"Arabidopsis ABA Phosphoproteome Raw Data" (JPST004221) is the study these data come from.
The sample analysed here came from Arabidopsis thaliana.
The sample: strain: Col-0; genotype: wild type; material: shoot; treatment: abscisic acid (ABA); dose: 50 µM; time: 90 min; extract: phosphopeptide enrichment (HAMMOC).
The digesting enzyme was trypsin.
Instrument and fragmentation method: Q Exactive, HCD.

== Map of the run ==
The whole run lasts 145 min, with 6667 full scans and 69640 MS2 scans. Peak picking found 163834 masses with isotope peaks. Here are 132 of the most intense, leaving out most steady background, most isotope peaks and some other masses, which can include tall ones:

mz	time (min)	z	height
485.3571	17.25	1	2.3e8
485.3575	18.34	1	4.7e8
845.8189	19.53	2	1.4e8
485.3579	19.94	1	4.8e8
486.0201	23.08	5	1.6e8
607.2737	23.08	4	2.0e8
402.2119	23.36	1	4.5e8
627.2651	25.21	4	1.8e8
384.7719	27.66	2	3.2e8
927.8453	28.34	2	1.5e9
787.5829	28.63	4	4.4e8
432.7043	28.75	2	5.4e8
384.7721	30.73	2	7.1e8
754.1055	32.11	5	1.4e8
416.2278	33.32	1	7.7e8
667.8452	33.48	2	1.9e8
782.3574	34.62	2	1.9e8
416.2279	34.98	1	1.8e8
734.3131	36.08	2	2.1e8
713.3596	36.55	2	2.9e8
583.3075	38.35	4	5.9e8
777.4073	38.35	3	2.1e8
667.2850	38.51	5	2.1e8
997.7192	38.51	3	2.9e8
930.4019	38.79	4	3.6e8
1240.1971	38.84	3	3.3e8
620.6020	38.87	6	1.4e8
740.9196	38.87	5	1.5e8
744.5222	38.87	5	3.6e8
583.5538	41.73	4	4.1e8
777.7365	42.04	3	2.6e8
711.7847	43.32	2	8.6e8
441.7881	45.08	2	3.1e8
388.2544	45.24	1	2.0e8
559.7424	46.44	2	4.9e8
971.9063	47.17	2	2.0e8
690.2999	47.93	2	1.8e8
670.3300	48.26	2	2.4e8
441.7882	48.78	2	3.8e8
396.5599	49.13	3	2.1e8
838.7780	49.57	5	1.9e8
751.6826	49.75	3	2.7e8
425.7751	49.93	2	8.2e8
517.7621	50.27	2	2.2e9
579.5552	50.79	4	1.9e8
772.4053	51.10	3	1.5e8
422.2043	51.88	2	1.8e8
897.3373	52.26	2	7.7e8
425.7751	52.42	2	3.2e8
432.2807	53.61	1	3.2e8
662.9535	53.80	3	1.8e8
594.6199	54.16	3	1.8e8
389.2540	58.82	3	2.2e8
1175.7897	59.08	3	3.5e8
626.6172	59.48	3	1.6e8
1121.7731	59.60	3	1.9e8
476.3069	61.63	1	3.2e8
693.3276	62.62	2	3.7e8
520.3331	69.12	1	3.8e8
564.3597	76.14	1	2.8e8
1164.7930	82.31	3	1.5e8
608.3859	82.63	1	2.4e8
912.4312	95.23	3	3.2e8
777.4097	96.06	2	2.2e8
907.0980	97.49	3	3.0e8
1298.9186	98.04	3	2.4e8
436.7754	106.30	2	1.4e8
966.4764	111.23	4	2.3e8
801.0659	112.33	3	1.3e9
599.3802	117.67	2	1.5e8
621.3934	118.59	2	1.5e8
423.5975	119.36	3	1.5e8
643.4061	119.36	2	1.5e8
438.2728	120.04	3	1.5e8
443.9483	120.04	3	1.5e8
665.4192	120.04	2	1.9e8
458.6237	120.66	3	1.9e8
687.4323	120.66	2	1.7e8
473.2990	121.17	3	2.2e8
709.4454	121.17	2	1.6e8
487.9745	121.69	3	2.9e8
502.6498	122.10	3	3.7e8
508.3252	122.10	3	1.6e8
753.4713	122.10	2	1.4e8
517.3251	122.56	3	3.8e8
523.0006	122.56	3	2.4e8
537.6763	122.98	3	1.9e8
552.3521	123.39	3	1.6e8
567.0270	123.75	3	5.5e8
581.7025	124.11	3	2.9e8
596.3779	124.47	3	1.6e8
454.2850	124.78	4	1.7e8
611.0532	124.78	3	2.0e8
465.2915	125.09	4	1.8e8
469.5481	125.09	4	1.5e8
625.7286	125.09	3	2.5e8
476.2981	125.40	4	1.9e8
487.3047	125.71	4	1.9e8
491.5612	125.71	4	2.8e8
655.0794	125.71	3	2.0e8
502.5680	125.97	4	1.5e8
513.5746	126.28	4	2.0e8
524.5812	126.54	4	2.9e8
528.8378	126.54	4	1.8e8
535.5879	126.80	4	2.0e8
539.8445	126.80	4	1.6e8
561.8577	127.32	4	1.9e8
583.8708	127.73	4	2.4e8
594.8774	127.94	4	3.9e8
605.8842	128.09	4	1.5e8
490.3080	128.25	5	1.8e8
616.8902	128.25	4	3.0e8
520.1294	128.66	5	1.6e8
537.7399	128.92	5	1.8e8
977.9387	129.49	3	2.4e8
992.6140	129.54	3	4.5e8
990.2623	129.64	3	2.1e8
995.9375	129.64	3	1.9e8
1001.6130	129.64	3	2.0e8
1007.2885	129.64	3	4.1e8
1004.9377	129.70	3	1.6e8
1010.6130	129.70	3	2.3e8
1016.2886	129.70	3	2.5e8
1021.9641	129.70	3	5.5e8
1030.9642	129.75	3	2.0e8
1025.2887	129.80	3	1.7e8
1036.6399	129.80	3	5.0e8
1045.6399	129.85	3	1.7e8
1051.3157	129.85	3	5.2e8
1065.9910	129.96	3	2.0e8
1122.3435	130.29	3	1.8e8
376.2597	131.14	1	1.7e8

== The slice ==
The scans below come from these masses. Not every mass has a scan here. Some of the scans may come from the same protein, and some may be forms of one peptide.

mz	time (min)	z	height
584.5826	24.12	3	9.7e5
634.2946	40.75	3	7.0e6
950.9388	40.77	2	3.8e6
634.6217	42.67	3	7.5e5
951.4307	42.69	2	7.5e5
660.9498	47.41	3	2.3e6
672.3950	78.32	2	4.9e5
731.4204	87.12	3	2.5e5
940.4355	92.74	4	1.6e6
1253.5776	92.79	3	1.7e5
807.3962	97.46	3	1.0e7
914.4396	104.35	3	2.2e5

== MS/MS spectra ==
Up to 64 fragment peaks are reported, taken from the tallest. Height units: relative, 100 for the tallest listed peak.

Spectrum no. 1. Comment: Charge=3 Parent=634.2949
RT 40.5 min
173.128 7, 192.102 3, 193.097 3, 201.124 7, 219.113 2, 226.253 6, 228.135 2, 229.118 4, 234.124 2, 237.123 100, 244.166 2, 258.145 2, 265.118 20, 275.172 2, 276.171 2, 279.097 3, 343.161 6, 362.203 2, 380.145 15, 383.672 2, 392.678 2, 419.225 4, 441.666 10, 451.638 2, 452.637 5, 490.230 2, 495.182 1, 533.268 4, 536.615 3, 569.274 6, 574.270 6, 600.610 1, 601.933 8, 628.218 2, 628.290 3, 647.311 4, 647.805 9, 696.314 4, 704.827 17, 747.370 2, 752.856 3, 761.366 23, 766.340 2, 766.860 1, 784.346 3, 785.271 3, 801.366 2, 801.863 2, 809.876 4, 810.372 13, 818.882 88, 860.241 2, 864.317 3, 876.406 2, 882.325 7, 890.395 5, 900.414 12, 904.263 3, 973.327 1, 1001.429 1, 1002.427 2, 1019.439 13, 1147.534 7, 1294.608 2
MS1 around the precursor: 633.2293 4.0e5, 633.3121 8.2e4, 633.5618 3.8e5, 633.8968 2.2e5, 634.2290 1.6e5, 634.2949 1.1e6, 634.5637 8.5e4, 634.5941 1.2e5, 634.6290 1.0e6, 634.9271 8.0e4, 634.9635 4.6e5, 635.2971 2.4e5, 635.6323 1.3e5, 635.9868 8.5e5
Annotated peaks:
mz,ion
275.172,y2 +QK
362.203,y3 +S
419.225,y4 +G
533.268,y5 +N
647.311,y6 +N
890.395,y8 +EN
1019.439,y9 +E
1147.534,y10 +K
574.270,y10++
1294.608,y11 +F
647.805,y11++
704.827,y12++ +N
818.882,y14++ +DL
900.414,y15++ +Y
600.610,y15+++
265.118,b2 +TY
380.145,b3 +D
258.145,y2-NH3
1001.429,y9-H2O
696.314,y12-NH3++
752.856,y13-NH3++
809.876,y14-H2O++
810.372,y14-NH3++
237.123,a2
628.290,prec-H2O+++
201.124,DL-CO internal
228.135,LN internal
229.118,DL internal
276.171,FK internal
279.097,YD internal
343.161,DLN internal
490.230,DLNF internal
Peptide call: TYDLNFKEENNNGSQK
P(correct): 99%
Protein: Bifunctional enolase 2/transcriptional activator (ENO2, P25696)

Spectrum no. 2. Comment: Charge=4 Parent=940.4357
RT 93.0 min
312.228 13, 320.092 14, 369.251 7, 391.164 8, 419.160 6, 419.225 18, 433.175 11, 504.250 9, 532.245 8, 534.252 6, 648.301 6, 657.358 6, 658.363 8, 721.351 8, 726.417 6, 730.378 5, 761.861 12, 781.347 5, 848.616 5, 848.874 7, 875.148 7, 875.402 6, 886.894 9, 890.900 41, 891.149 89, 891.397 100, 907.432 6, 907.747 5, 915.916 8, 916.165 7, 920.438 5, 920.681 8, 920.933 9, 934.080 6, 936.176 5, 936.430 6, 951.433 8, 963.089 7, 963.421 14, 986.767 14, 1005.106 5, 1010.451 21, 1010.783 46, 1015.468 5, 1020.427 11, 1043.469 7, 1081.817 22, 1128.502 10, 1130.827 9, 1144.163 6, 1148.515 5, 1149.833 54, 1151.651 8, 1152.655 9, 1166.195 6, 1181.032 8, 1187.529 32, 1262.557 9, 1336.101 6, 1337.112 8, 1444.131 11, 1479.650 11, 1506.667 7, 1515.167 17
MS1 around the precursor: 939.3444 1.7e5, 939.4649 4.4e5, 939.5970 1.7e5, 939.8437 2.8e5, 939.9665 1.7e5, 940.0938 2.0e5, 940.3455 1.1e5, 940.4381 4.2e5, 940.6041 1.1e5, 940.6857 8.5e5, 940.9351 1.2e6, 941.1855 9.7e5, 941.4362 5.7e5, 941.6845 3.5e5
Annotated peaks:
mz,ion
419.225,y4
534.252,y5 +N[Deamidated]
648.301,y6 +N
1020.427,y9 +EEN
1148.515,y10 +K
761.861,y13++ +LNF
951.433,y16++ +TYD
1015.468,y17++ +K
1181.032,y20++ +SED
1262.557,y21++ +Y
1336.101,y22++ +F
934.080,y23+++ +E
1444.131,y24++ +S
963.089,y24+++
1479.650,y25++ +A
986.767,y25+++
1515.167,y26++ +A
1010.451,y26+++
1043.469,y27+++ +V
1081.817,y28+++ +D
1130.827,y29+++ +M[Oxidation]
1149.833,y30+++ +G
1187.529,y31+++ +I
890.900,y31++++
312.228,b3 +VVI
369.251,b4 +G
730.378,b7 +M[Oxidation]DV
1128.502,y19-H2O++
1506.667,y26-NH3++
920.438,b17-H2O++
920.933,b17-NH3++
936.176,prec-NH3++++
320.092,GM[Oxidation]D internal
419.160,GM[Oxidation]DV internal
433.175,IGM[Oxidation]D internal
891.149,y31++++ isotope
891.397,y31++++ 2nd isotope
936.430,prec-NH3++++ isotope
963.421,y24+++ isotope
1010.783,y26+++ isotope
Peptide call: VVIGM[Oxidation]DVAASEFYSEDKTYDLNFKEENNN[Deamidated]GSQK
P(correct): 95%
Protein: Bifunctional enolase 2/transcriptional activator (ENO2, P25696)

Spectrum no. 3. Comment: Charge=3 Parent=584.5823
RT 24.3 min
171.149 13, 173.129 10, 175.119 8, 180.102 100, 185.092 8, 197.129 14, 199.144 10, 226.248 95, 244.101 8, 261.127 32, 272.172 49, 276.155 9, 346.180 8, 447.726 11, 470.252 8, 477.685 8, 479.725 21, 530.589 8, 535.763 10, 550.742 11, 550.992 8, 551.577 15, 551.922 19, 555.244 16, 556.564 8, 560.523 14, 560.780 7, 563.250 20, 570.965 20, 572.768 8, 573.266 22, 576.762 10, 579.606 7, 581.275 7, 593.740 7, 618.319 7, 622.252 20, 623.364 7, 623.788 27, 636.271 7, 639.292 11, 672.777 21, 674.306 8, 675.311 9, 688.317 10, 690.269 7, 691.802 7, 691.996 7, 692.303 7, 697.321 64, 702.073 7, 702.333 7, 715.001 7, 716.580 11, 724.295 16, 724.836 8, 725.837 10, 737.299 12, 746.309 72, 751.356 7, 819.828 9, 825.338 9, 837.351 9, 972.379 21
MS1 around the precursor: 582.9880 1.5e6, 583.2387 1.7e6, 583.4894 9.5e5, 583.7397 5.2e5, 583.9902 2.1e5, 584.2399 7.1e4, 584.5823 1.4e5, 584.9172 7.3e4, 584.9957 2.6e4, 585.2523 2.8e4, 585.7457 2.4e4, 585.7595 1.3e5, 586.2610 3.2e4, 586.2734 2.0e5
Annotated peaks:
mz,ion
175.119,y1 +R
272.172,y2 +P
593.740,y10++
622.252,y11++ +G
672.777,y12++ +T
746.309,y13++ +F
819.828,y14++ +M[Oxidation]
261.127,b2 +LM[Oxidation]
573.266,y11-H3PO4++
623.788,y12-H3PO4++
697.321,y13-H3PO4++
737.299,y13-H2O++
197.129,b2-CH4SO
691.802,b13-H3PO4++
551.922,prec-H3PO4+++
563.250,prec-CH4SO+++
692.303,b13-H3PO4++ isotope
Peptide call: LM[Oxidation]FTGGNSSHHQS[Phospho]PR
P(correct): 85%
Not ruled out: LM[Oxidation]FTGGNSS[Phospho]HHQSPR - 10%
Protein: VQ motif-containing protein 33 (VQ33, Q9FHZ3)

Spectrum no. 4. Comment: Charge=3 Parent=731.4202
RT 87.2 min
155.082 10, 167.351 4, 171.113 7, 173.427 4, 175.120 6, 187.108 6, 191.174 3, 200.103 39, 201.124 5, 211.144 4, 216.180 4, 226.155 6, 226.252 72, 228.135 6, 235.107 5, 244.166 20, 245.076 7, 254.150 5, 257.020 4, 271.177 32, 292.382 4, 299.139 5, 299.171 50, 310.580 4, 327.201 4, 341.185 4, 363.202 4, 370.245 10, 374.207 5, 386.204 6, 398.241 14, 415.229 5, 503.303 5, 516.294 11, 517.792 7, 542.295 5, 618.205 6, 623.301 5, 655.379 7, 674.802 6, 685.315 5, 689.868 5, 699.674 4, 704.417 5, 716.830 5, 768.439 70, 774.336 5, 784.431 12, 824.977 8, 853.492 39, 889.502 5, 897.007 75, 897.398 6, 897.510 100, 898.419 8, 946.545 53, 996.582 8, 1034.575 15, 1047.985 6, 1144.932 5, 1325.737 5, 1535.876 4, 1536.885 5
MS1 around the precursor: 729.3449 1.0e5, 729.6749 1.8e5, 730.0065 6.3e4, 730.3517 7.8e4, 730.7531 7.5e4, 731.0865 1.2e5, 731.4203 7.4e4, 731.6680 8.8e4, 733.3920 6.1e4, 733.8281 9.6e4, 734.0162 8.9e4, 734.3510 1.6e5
Annotated peaks:
mz,ion
244.166,y2 +PK
415.229,y4 +GN
784.431,y8
897.510,y9 +I
1034.575,y10 +H
517.792,y10++
1325.737,y12 +YK
1535.876,y14 +PL
768.439,y14++
824.977,y15++ +I
853.492,y16++ +G
897.007,y17++ +S
946.545,y18++ +V
200.103,b3 +AGA
299.171,b4 +V
398.241,b5 +V
542.295,b7 +SG
655.379,b8 +I
226.155,y2-H2O
341.185,y3-NH3
271.177,a4
370.245,a5
171.113,AV internal
187.108,VS internal
211.144,IP internal
228.135,NL internal
327.201,GAVV internal
374.207,PLY internal
1536.885,y14 isotope
Peptide call: AGAVVSGIPLYKHIANLAGNPK at M+2
P(correct): 99%
Protein: Bifunctional enolase 2/transcriptional activator (ENO2, P25696)

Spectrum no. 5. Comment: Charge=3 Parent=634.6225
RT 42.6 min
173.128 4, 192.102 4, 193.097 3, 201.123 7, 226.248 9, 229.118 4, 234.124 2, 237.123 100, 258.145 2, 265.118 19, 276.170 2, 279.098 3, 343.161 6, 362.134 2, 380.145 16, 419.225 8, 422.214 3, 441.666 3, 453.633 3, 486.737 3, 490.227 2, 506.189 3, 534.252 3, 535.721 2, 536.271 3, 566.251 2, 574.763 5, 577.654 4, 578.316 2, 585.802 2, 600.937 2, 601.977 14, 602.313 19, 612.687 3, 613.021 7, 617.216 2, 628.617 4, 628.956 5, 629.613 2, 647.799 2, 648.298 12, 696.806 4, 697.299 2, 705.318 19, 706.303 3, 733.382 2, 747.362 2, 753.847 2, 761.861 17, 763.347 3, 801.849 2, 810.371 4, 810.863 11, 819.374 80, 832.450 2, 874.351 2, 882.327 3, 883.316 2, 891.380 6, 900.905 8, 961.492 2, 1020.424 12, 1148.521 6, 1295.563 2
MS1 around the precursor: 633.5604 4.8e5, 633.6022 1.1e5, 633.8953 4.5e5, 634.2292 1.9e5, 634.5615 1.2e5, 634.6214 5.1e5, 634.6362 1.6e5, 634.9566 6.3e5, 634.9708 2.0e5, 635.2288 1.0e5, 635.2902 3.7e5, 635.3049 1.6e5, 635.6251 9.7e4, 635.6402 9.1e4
Relative to scan 1, this peptide measures about 0.98 Da heavier. The peaks in common include that scan's b2, b3 and y4. Moved by the same mass: that scan's y5 to 534.252, y6 to 648.298, y8 to 891.380, y9 to 1020.424, y10 to 1148.521.
Annotated peaks:
mz,ion
419.225,y4
534.252,y5 +N[Deamidated]
648.298,y6 +N
891.380,y8 +EN
1020.424,y9 +E
1148.521,y10 +K
574.763,y10++
705.318,y12++ +NF
761.861,y13++ +L
819.374,y14++ +D
900.905,y15++ +Y
600.937,y15+++
265.118,b2 +TY
380.145,b3 +D
258.145,y2-NH3
874.351,y8-NH3
566.251,y10-NH3++
696.806,y12-NH3++
810.371,y14-H2O++
810.863,y14-NH3++
362.134,b3-H2O
237.123,a2
628.617,prec-H2O+++
201.123,DL-CO internal
229.118,DL internal
276.170,FK internal
279.098,YD internal
343.161,DLN internal
490.227,DLNF internal
628.956,prec-H2O+++ isotope
Peptide call: TYDLNFKEENNN[Deamidated]GSQK
P(correct): 98%
Protein: Bifunctional enolase 2/transcriptional activator (ENO2, P25696)

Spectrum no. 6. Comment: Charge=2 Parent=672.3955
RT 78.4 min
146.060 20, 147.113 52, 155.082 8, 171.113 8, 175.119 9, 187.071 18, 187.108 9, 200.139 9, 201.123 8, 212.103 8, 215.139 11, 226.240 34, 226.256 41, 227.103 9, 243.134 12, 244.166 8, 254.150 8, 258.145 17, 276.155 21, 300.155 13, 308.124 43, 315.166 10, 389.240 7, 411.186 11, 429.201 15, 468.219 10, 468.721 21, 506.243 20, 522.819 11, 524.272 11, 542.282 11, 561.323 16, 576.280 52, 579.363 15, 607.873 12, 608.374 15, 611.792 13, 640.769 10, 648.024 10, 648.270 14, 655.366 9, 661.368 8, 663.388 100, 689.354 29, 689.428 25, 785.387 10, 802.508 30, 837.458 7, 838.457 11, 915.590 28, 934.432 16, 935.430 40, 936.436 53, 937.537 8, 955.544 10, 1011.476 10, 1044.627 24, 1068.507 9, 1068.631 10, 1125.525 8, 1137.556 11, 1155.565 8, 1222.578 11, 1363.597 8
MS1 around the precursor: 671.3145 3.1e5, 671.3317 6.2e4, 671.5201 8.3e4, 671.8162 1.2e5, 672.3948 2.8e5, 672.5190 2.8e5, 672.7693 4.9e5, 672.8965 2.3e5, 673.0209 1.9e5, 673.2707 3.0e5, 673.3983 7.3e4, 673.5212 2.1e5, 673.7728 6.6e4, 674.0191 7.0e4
Annotated peaks:
mz,ion
147.113,y1 +K
276.155,y2 +E
389.240,y3 +I
561.323,y5 +TA
689.428,y6 +K
802.508,y7 +L
915.590,y8 +L
1044.627,y9 +E
522.819,y9++
579.363,y10++ +L
607.873,y11++ +G
187.071,b2 +EG
300.155,b3 +L
429.201,b4 +E
542.282,b5 +L
655.366,b6 +L
955.544,b9 +KTA
1068.631,b10 +I
258.145,y2-H2O
411.186,b4-H2O
524.272,b5-H2O
937.537,b9-H2O
663.388,prec-H2O++
171.113,GL internal
215.139,LE-CO internal
243.134,LE internal
608.374,y11++ isotope
Peptide call: EGLELLKTAIEK
P(correct): 99%
Protein: Bifunctional enolase 2/transcriptional activator (ENO2, P25696)

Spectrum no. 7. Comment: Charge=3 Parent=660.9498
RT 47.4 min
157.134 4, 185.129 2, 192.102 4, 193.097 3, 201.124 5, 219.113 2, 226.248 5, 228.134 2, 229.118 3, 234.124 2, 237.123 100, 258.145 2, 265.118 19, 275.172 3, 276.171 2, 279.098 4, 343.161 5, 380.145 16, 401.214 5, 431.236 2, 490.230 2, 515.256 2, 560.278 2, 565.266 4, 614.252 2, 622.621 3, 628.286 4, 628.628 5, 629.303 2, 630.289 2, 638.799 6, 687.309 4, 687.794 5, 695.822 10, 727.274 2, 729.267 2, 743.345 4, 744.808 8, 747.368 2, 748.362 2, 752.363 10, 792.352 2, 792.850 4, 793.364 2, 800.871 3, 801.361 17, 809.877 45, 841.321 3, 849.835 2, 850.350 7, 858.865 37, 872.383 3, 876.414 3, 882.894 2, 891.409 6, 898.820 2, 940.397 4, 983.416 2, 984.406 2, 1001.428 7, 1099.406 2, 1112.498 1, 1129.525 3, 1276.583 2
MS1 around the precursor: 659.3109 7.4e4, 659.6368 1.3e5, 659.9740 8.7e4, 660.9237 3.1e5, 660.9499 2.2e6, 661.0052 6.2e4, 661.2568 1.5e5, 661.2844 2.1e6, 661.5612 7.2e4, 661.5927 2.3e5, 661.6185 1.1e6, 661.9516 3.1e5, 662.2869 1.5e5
Against scan 1, this peptide measures about 79.96 Da heavier. The peaks in common include that scan's b2, b3 and y2. Moved by the same mass, divided by the ion's charge: scan 1's y6 to 727.274, y9 to 1099.406, y10++ to 614.252, y11++ to 687.794, y12++ to 744.808.
Annotated peaks:
mz,ion
275.172,y2 +QK
727.274,y6
841.321,y7 +N
1099.406,y9 +EE
614.252,y10++ +K
687.794,y11++ +F
744.808,y12++ +N
858.865,y14++ +DL
940.397,y15++ +Y
265.118,b2 +TY
380.145,b3 +D
258.145,y2-NH3
401.214,y4-H3PO4
515.256,y5-H3PO4
629.303,y6-H3PO4
743.345,y7-H3PO4
872.383,y8-H3PO4
1001.428,y9-H3PO4
1129.525,y10-H3PO4
565.266,y10-H3PO4++
1276.583,y11-H3PO4
638.799,y11-H3PO4++
695.822,y12-H3PO4++
752.363,y13-H3PO4++
792.352,y13-H2O++
809.877,y14-H3PO4++
850.350,y14-NH3++
891.409,y15-H3PO4++
237.123,a2
628.286,prec-H3PO4+++
201.124,DL-CO internal
228.134,LN internal
229.118,DL internal
276.171,FK internal
279.098,YD internal
343.161,DLN internal
490.230,DLNF internal
Peptide call: TYDLNFKEENNNGS[Phospho]QK
P(correct): 99%
Protein: Bifunctional enolase 2/transcriptional activator (ENO2, P25696)

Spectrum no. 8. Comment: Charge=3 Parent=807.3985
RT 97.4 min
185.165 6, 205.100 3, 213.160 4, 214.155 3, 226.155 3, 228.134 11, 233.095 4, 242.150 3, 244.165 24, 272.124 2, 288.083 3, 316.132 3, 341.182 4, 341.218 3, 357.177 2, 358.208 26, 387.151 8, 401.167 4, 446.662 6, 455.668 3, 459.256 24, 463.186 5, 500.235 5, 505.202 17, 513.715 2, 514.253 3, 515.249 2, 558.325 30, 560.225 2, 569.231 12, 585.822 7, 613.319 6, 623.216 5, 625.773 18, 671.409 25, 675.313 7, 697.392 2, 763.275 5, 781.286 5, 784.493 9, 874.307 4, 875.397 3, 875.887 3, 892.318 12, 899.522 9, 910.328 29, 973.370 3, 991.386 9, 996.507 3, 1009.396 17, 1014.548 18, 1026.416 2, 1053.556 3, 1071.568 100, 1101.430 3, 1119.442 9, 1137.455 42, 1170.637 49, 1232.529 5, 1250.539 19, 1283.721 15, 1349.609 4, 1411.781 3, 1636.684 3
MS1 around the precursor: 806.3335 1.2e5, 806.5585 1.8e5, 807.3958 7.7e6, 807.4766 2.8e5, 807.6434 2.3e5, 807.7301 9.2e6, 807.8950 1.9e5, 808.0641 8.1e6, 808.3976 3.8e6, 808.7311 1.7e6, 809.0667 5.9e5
Annotated peaks:
mz,ion
244.165,y2 +PK
358.208,y3 +N
459.256,y4 +T
558.325,y5 +V
671.409,y6 +L
784.493,y7 +L
899.522,y8 +D
1014.548,y9 +D
1071.568,y10 +G
1170.637,y11 +V
585.822,y11++
1283.721,y12 +I
1411.781,y13 +Q
233.095,b2 +MT
463.186,b4 +TE
623.216,b5 +C[Carbamidomethyl]
781.286,b7 +GT
910.328,b8 +E
1009.396,b9 +V
1137.455,b10 +Q
1250.539,b11 +I
1349.609,b12 +V
1636.684,b15 +GDD
226.155,y2-H2O
341.182,y3-NH3
1053.556,y10-H2O
697.392,y13-H2O++
316.132,b3-H2O
763.275,b7-H2O
892.318,b8-H2O
991.386,b9-H2O
1119.442,b10-H2O
1232.529,b11-H2O
205.100,a2
185.165,IV-CO internal
213.160,IV internal
214.155,QI-CO internal
228.134,VQ internal
242.150,QI internal
272.124,VGD internal
288.083,GDD internal
341.218,VQI internal
357.177,EVQ internal
387.151,VGDD internal
401.167,GDDL internal
Peptide call: MTTEC[Carbamidomethyl]GTEVQIVGDDLLVTNPK
P(correct): 99%
Protein: Bifunctional enolase 2/transcriptional activator (ENO2, P25696)

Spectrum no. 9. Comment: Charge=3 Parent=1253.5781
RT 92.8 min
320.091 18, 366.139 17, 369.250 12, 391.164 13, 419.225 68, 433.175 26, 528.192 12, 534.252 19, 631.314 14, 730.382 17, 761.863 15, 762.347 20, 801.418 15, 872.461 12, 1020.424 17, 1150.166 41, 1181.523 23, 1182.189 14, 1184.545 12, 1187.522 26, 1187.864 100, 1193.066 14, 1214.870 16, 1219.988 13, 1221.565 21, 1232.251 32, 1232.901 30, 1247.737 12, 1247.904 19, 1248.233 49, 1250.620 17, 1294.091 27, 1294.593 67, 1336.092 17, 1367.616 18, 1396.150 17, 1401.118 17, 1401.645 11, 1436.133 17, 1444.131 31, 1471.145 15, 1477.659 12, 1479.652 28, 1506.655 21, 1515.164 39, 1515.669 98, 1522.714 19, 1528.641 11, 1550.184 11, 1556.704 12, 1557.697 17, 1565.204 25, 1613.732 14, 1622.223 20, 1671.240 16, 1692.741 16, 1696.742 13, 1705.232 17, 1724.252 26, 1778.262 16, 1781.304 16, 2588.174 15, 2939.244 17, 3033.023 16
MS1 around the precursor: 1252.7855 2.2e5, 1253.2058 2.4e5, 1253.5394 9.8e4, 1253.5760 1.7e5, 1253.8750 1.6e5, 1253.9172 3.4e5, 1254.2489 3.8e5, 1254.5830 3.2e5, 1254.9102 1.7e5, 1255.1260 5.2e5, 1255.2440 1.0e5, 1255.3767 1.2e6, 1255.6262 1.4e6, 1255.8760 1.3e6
The same neutral mass as scan 2, in a different charge state and at about the same time. The peaks in common include that scan's y5, y9, y13++, y22++, y24++, y25++, y26++ and y31+++.
Annotated peaks:
mz,ion
419.225,y4
534.252,y5 +N[Deamidated]
1020.424,y9
1522.714,y13
761.863,y13++
1336.092,y22++
1444.131,y24++ +SE
1479.652,y25++ +A
1515.164,y26++ +A
1622.223,y28++ +DV
1724.252,y30++ +GM[Oxidation]
1187.522,y31+++ +I
369.250,b4
631.314,b6 +M[Oxidation]D
730.382,b7 +V
801.418,b8 +A
872.461,b9 +A
1471.145,y25-NH3++
1506.655,y26-NH3++
1247.904,prec-NH3+++
320.091,GM[Oxidation]D internal
433.175,IGM[Oxidation]D internal
1187.864,y31+++ isotope
1248.233,prec-NH3+++ isotope
1515.669,y26++ isotope
Peptide call: VVIGM[Oxidation]DVAASEFYSEDKTYDLNFKEENNN[Deamidated]GSQK
P(correct): 85%
Protein: Bifunctional enolase 2/transcriptional activator (ENO2, P25696)

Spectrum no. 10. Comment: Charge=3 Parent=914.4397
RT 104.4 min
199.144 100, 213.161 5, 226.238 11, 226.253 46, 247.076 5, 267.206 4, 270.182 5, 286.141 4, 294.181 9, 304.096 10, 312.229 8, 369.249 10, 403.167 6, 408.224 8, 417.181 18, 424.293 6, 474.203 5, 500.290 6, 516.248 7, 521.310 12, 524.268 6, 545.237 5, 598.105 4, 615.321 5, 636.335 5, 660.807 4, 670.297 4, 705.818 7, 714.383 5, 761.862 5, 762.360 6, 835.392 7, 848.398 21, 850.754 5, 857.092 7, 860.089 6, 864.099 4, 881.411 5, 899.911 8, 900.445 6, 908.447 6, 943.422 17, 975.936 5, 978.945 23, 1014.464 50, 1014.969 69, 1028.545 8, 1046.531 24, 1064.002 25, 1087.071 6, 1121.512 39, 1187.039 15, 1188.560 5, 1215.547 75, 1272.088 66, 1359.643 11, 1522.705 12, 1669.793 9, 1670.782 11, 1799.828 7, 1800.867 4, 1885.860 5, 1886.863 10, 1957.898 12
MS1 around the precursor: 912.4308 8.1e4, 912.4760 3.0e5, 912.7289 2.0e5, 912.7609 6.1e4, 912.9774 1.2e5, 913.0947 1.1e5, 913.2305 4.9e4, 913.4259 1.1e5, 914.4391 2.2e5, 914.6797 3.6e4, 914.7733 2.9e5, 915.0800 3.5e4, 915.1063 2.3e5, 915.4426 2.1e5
Relative to scan 9, the neutral mass is about 1017.42 Da lighter. Recurring here: that scan's b4. Moved by the same mass, divided by the ion's charge: scan 9's y30++ to 1215.547 (y21++ here), y31+++ to 848.398 (y22+++ here).
Annotated peaks:
mz,ion
294.181,y2 +FK
408.224,y3 +N
521.310,y4 +L
636.335,y5 +D
900.445,y7 +TY
1028.545,y8 +K
1359.643,y11 +SED
1522.705,y12 +Y
761.862,y12++
1669.793,y13 +F
835.392,y13++
899.911,y14++ +E
1885.860,y15 +S
943.422,y15++
978.945,y16++ +A
1014.464,y17++ +A
1064.002,y18++ +V
1121.512,y19++ +D
1187.039,y20++ +M
1215.547,y21++ +G
1272.088,y22++ +I
848.398,y22+++
881.411,y23+++ +V
199.144,b2 +VV
312.229,b3 +I
369.249,b4 +G
500.290,b5 +M
615.321,b6 +D
714.383,b7 +V
908.447,prec-H2O+++
213.161,VI internal
247.076,MD internal
270.182,VIG internal
286.141,DVA internal
304.096,GMD internal
403.167,GMDV internal
417.181,IGMD internal
762.360,y12++ isotope
1014.969,y17++ isotope
1886.863,y15 isotope
Peptide call: VVIGMDVAASEFYSEDKTYDLNFK
P(correct): 99%
Protein: Bifunctional enolase 2/transcriptional activator (ENO2, P25696)

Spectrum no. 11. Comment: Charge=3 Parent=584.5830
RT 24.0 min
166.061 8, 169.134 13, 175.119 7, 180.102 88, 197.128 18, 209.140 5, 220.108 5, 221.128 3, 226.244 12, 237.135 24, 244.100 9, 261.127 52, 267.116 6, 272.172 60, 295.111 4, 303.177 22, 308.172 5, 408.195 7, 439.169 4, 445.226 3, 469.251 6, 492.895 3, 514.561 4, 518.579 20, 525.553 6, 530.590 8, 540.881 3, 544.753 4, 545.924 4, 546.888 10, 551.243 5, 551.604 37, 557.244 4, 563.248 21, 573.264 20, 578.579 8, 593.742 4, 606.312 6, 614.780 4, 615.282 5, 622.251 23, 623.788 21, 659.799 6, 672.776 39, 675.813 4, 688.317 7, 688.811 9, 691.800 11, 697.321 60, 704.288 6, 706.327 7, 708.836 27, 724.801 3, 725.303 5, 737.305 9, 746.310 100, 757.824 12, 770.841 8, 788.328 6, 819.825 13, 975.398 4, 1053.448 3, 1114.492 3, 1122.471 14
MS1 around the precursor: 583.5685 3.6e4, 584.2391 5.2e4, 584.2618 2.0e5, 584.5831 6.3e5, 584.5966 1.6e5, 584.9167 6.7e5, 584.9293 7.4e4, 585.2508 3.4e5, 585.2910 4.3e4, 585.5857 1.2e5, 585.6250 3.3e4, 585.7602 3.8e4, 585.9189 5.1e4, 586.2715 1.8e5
Same precursor as scan 3 and at about the same time. The peaks in common include scan 3's b2, y1, y2, y10++, y11++, y12++, y13++ and y14++.
Annotated peaks:
mz,ion
175.119,y1 +R
272.172,y2 +P
439.169,y3 +S[Phospho]
704.288,y5 +HQ
593.742,y10++
622.251,y11++ +G
672.776,y12++ +T
746.310,y13++ +F
819.825,y14++ +M[Oxidation]
546.888,y14+++
261.127,b2 +LM[Oxidation]
408.195,b3 +F
469.251,y4-H3PO4
606.312,y5-H3PO4
544.753,y10-H3PO4++
573.264,y11-H3PO4++
623.788,y12-H3PO4++
697.321,y13-H3PO4++
737.305,y13-H2O++
770.841,y14-H3PO4++
197.128,b2-CH4SO
691.800,b13-H3PO4++
563.248,prec-CH4SO+++
578.579,prec-H2O+++
267.116,M[Oxidation]F-CO internal
295.111,M[Oxidation]F internal
Peptide call: LM[Oxidation]FTGGNSSHHQS[Phospho]PR
P(correct): 99%
Protein: VQ motif-containing protein 33 (VQ33, Q9FHZ3)

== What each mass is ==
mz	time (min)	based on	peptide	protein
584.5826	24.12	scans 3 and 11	LM[Oxidation]FTGGNSSHHQS[Phospho]PR	VQ33
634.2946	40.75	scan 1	TYDLNFKEENNNGSQK	ENO2
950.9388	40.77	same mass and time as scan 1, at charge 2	TYDLNFKEENNNGSQK	ENO2
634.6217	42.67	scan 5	TYDLNFKEENNN[Deamidated]GSQK	ENO2
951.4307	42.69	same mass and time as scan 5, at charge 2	TYDLNFKEENNN[Deamidated]GSQK	ENO2
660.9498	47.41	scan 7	TYDLNFKEENNNGS[Phospho]QK	ENO2
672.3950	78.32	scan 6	EGLELLKTAIEK	ENO2
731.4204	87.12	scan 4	AGAVVSGIPLYKHIANLAGNPK at M+2	ENO2
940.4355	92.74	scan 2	VVIGM[Oxidation]DVAASEFYSEDKTYDLNFKEENNN[Deamidated]GSQK	ENO2
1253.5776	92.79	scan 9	VVIGM[Oxidation]DVAASEFYSEDKTYDLNFKEENNN[Deamidated]GSQK	ENO2
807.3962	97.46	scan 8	MTTEC[Carbamidomethyl]GTEVQIVGDDLLVTNPK	ENO2
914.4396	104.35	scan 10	VVIGMDVAASEFYSEDKTYDLNFK	ENO2

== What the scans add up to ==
- Scans 1, 2, 4, 5, 6, 7, 8, 9 and 10: 6 peptides of Bifunctional enolase 2/transcriptional activator (ENO2, P25696). These scans cover residues 126-147, 227-238, 245-277 and 314-335 of its 444 residues.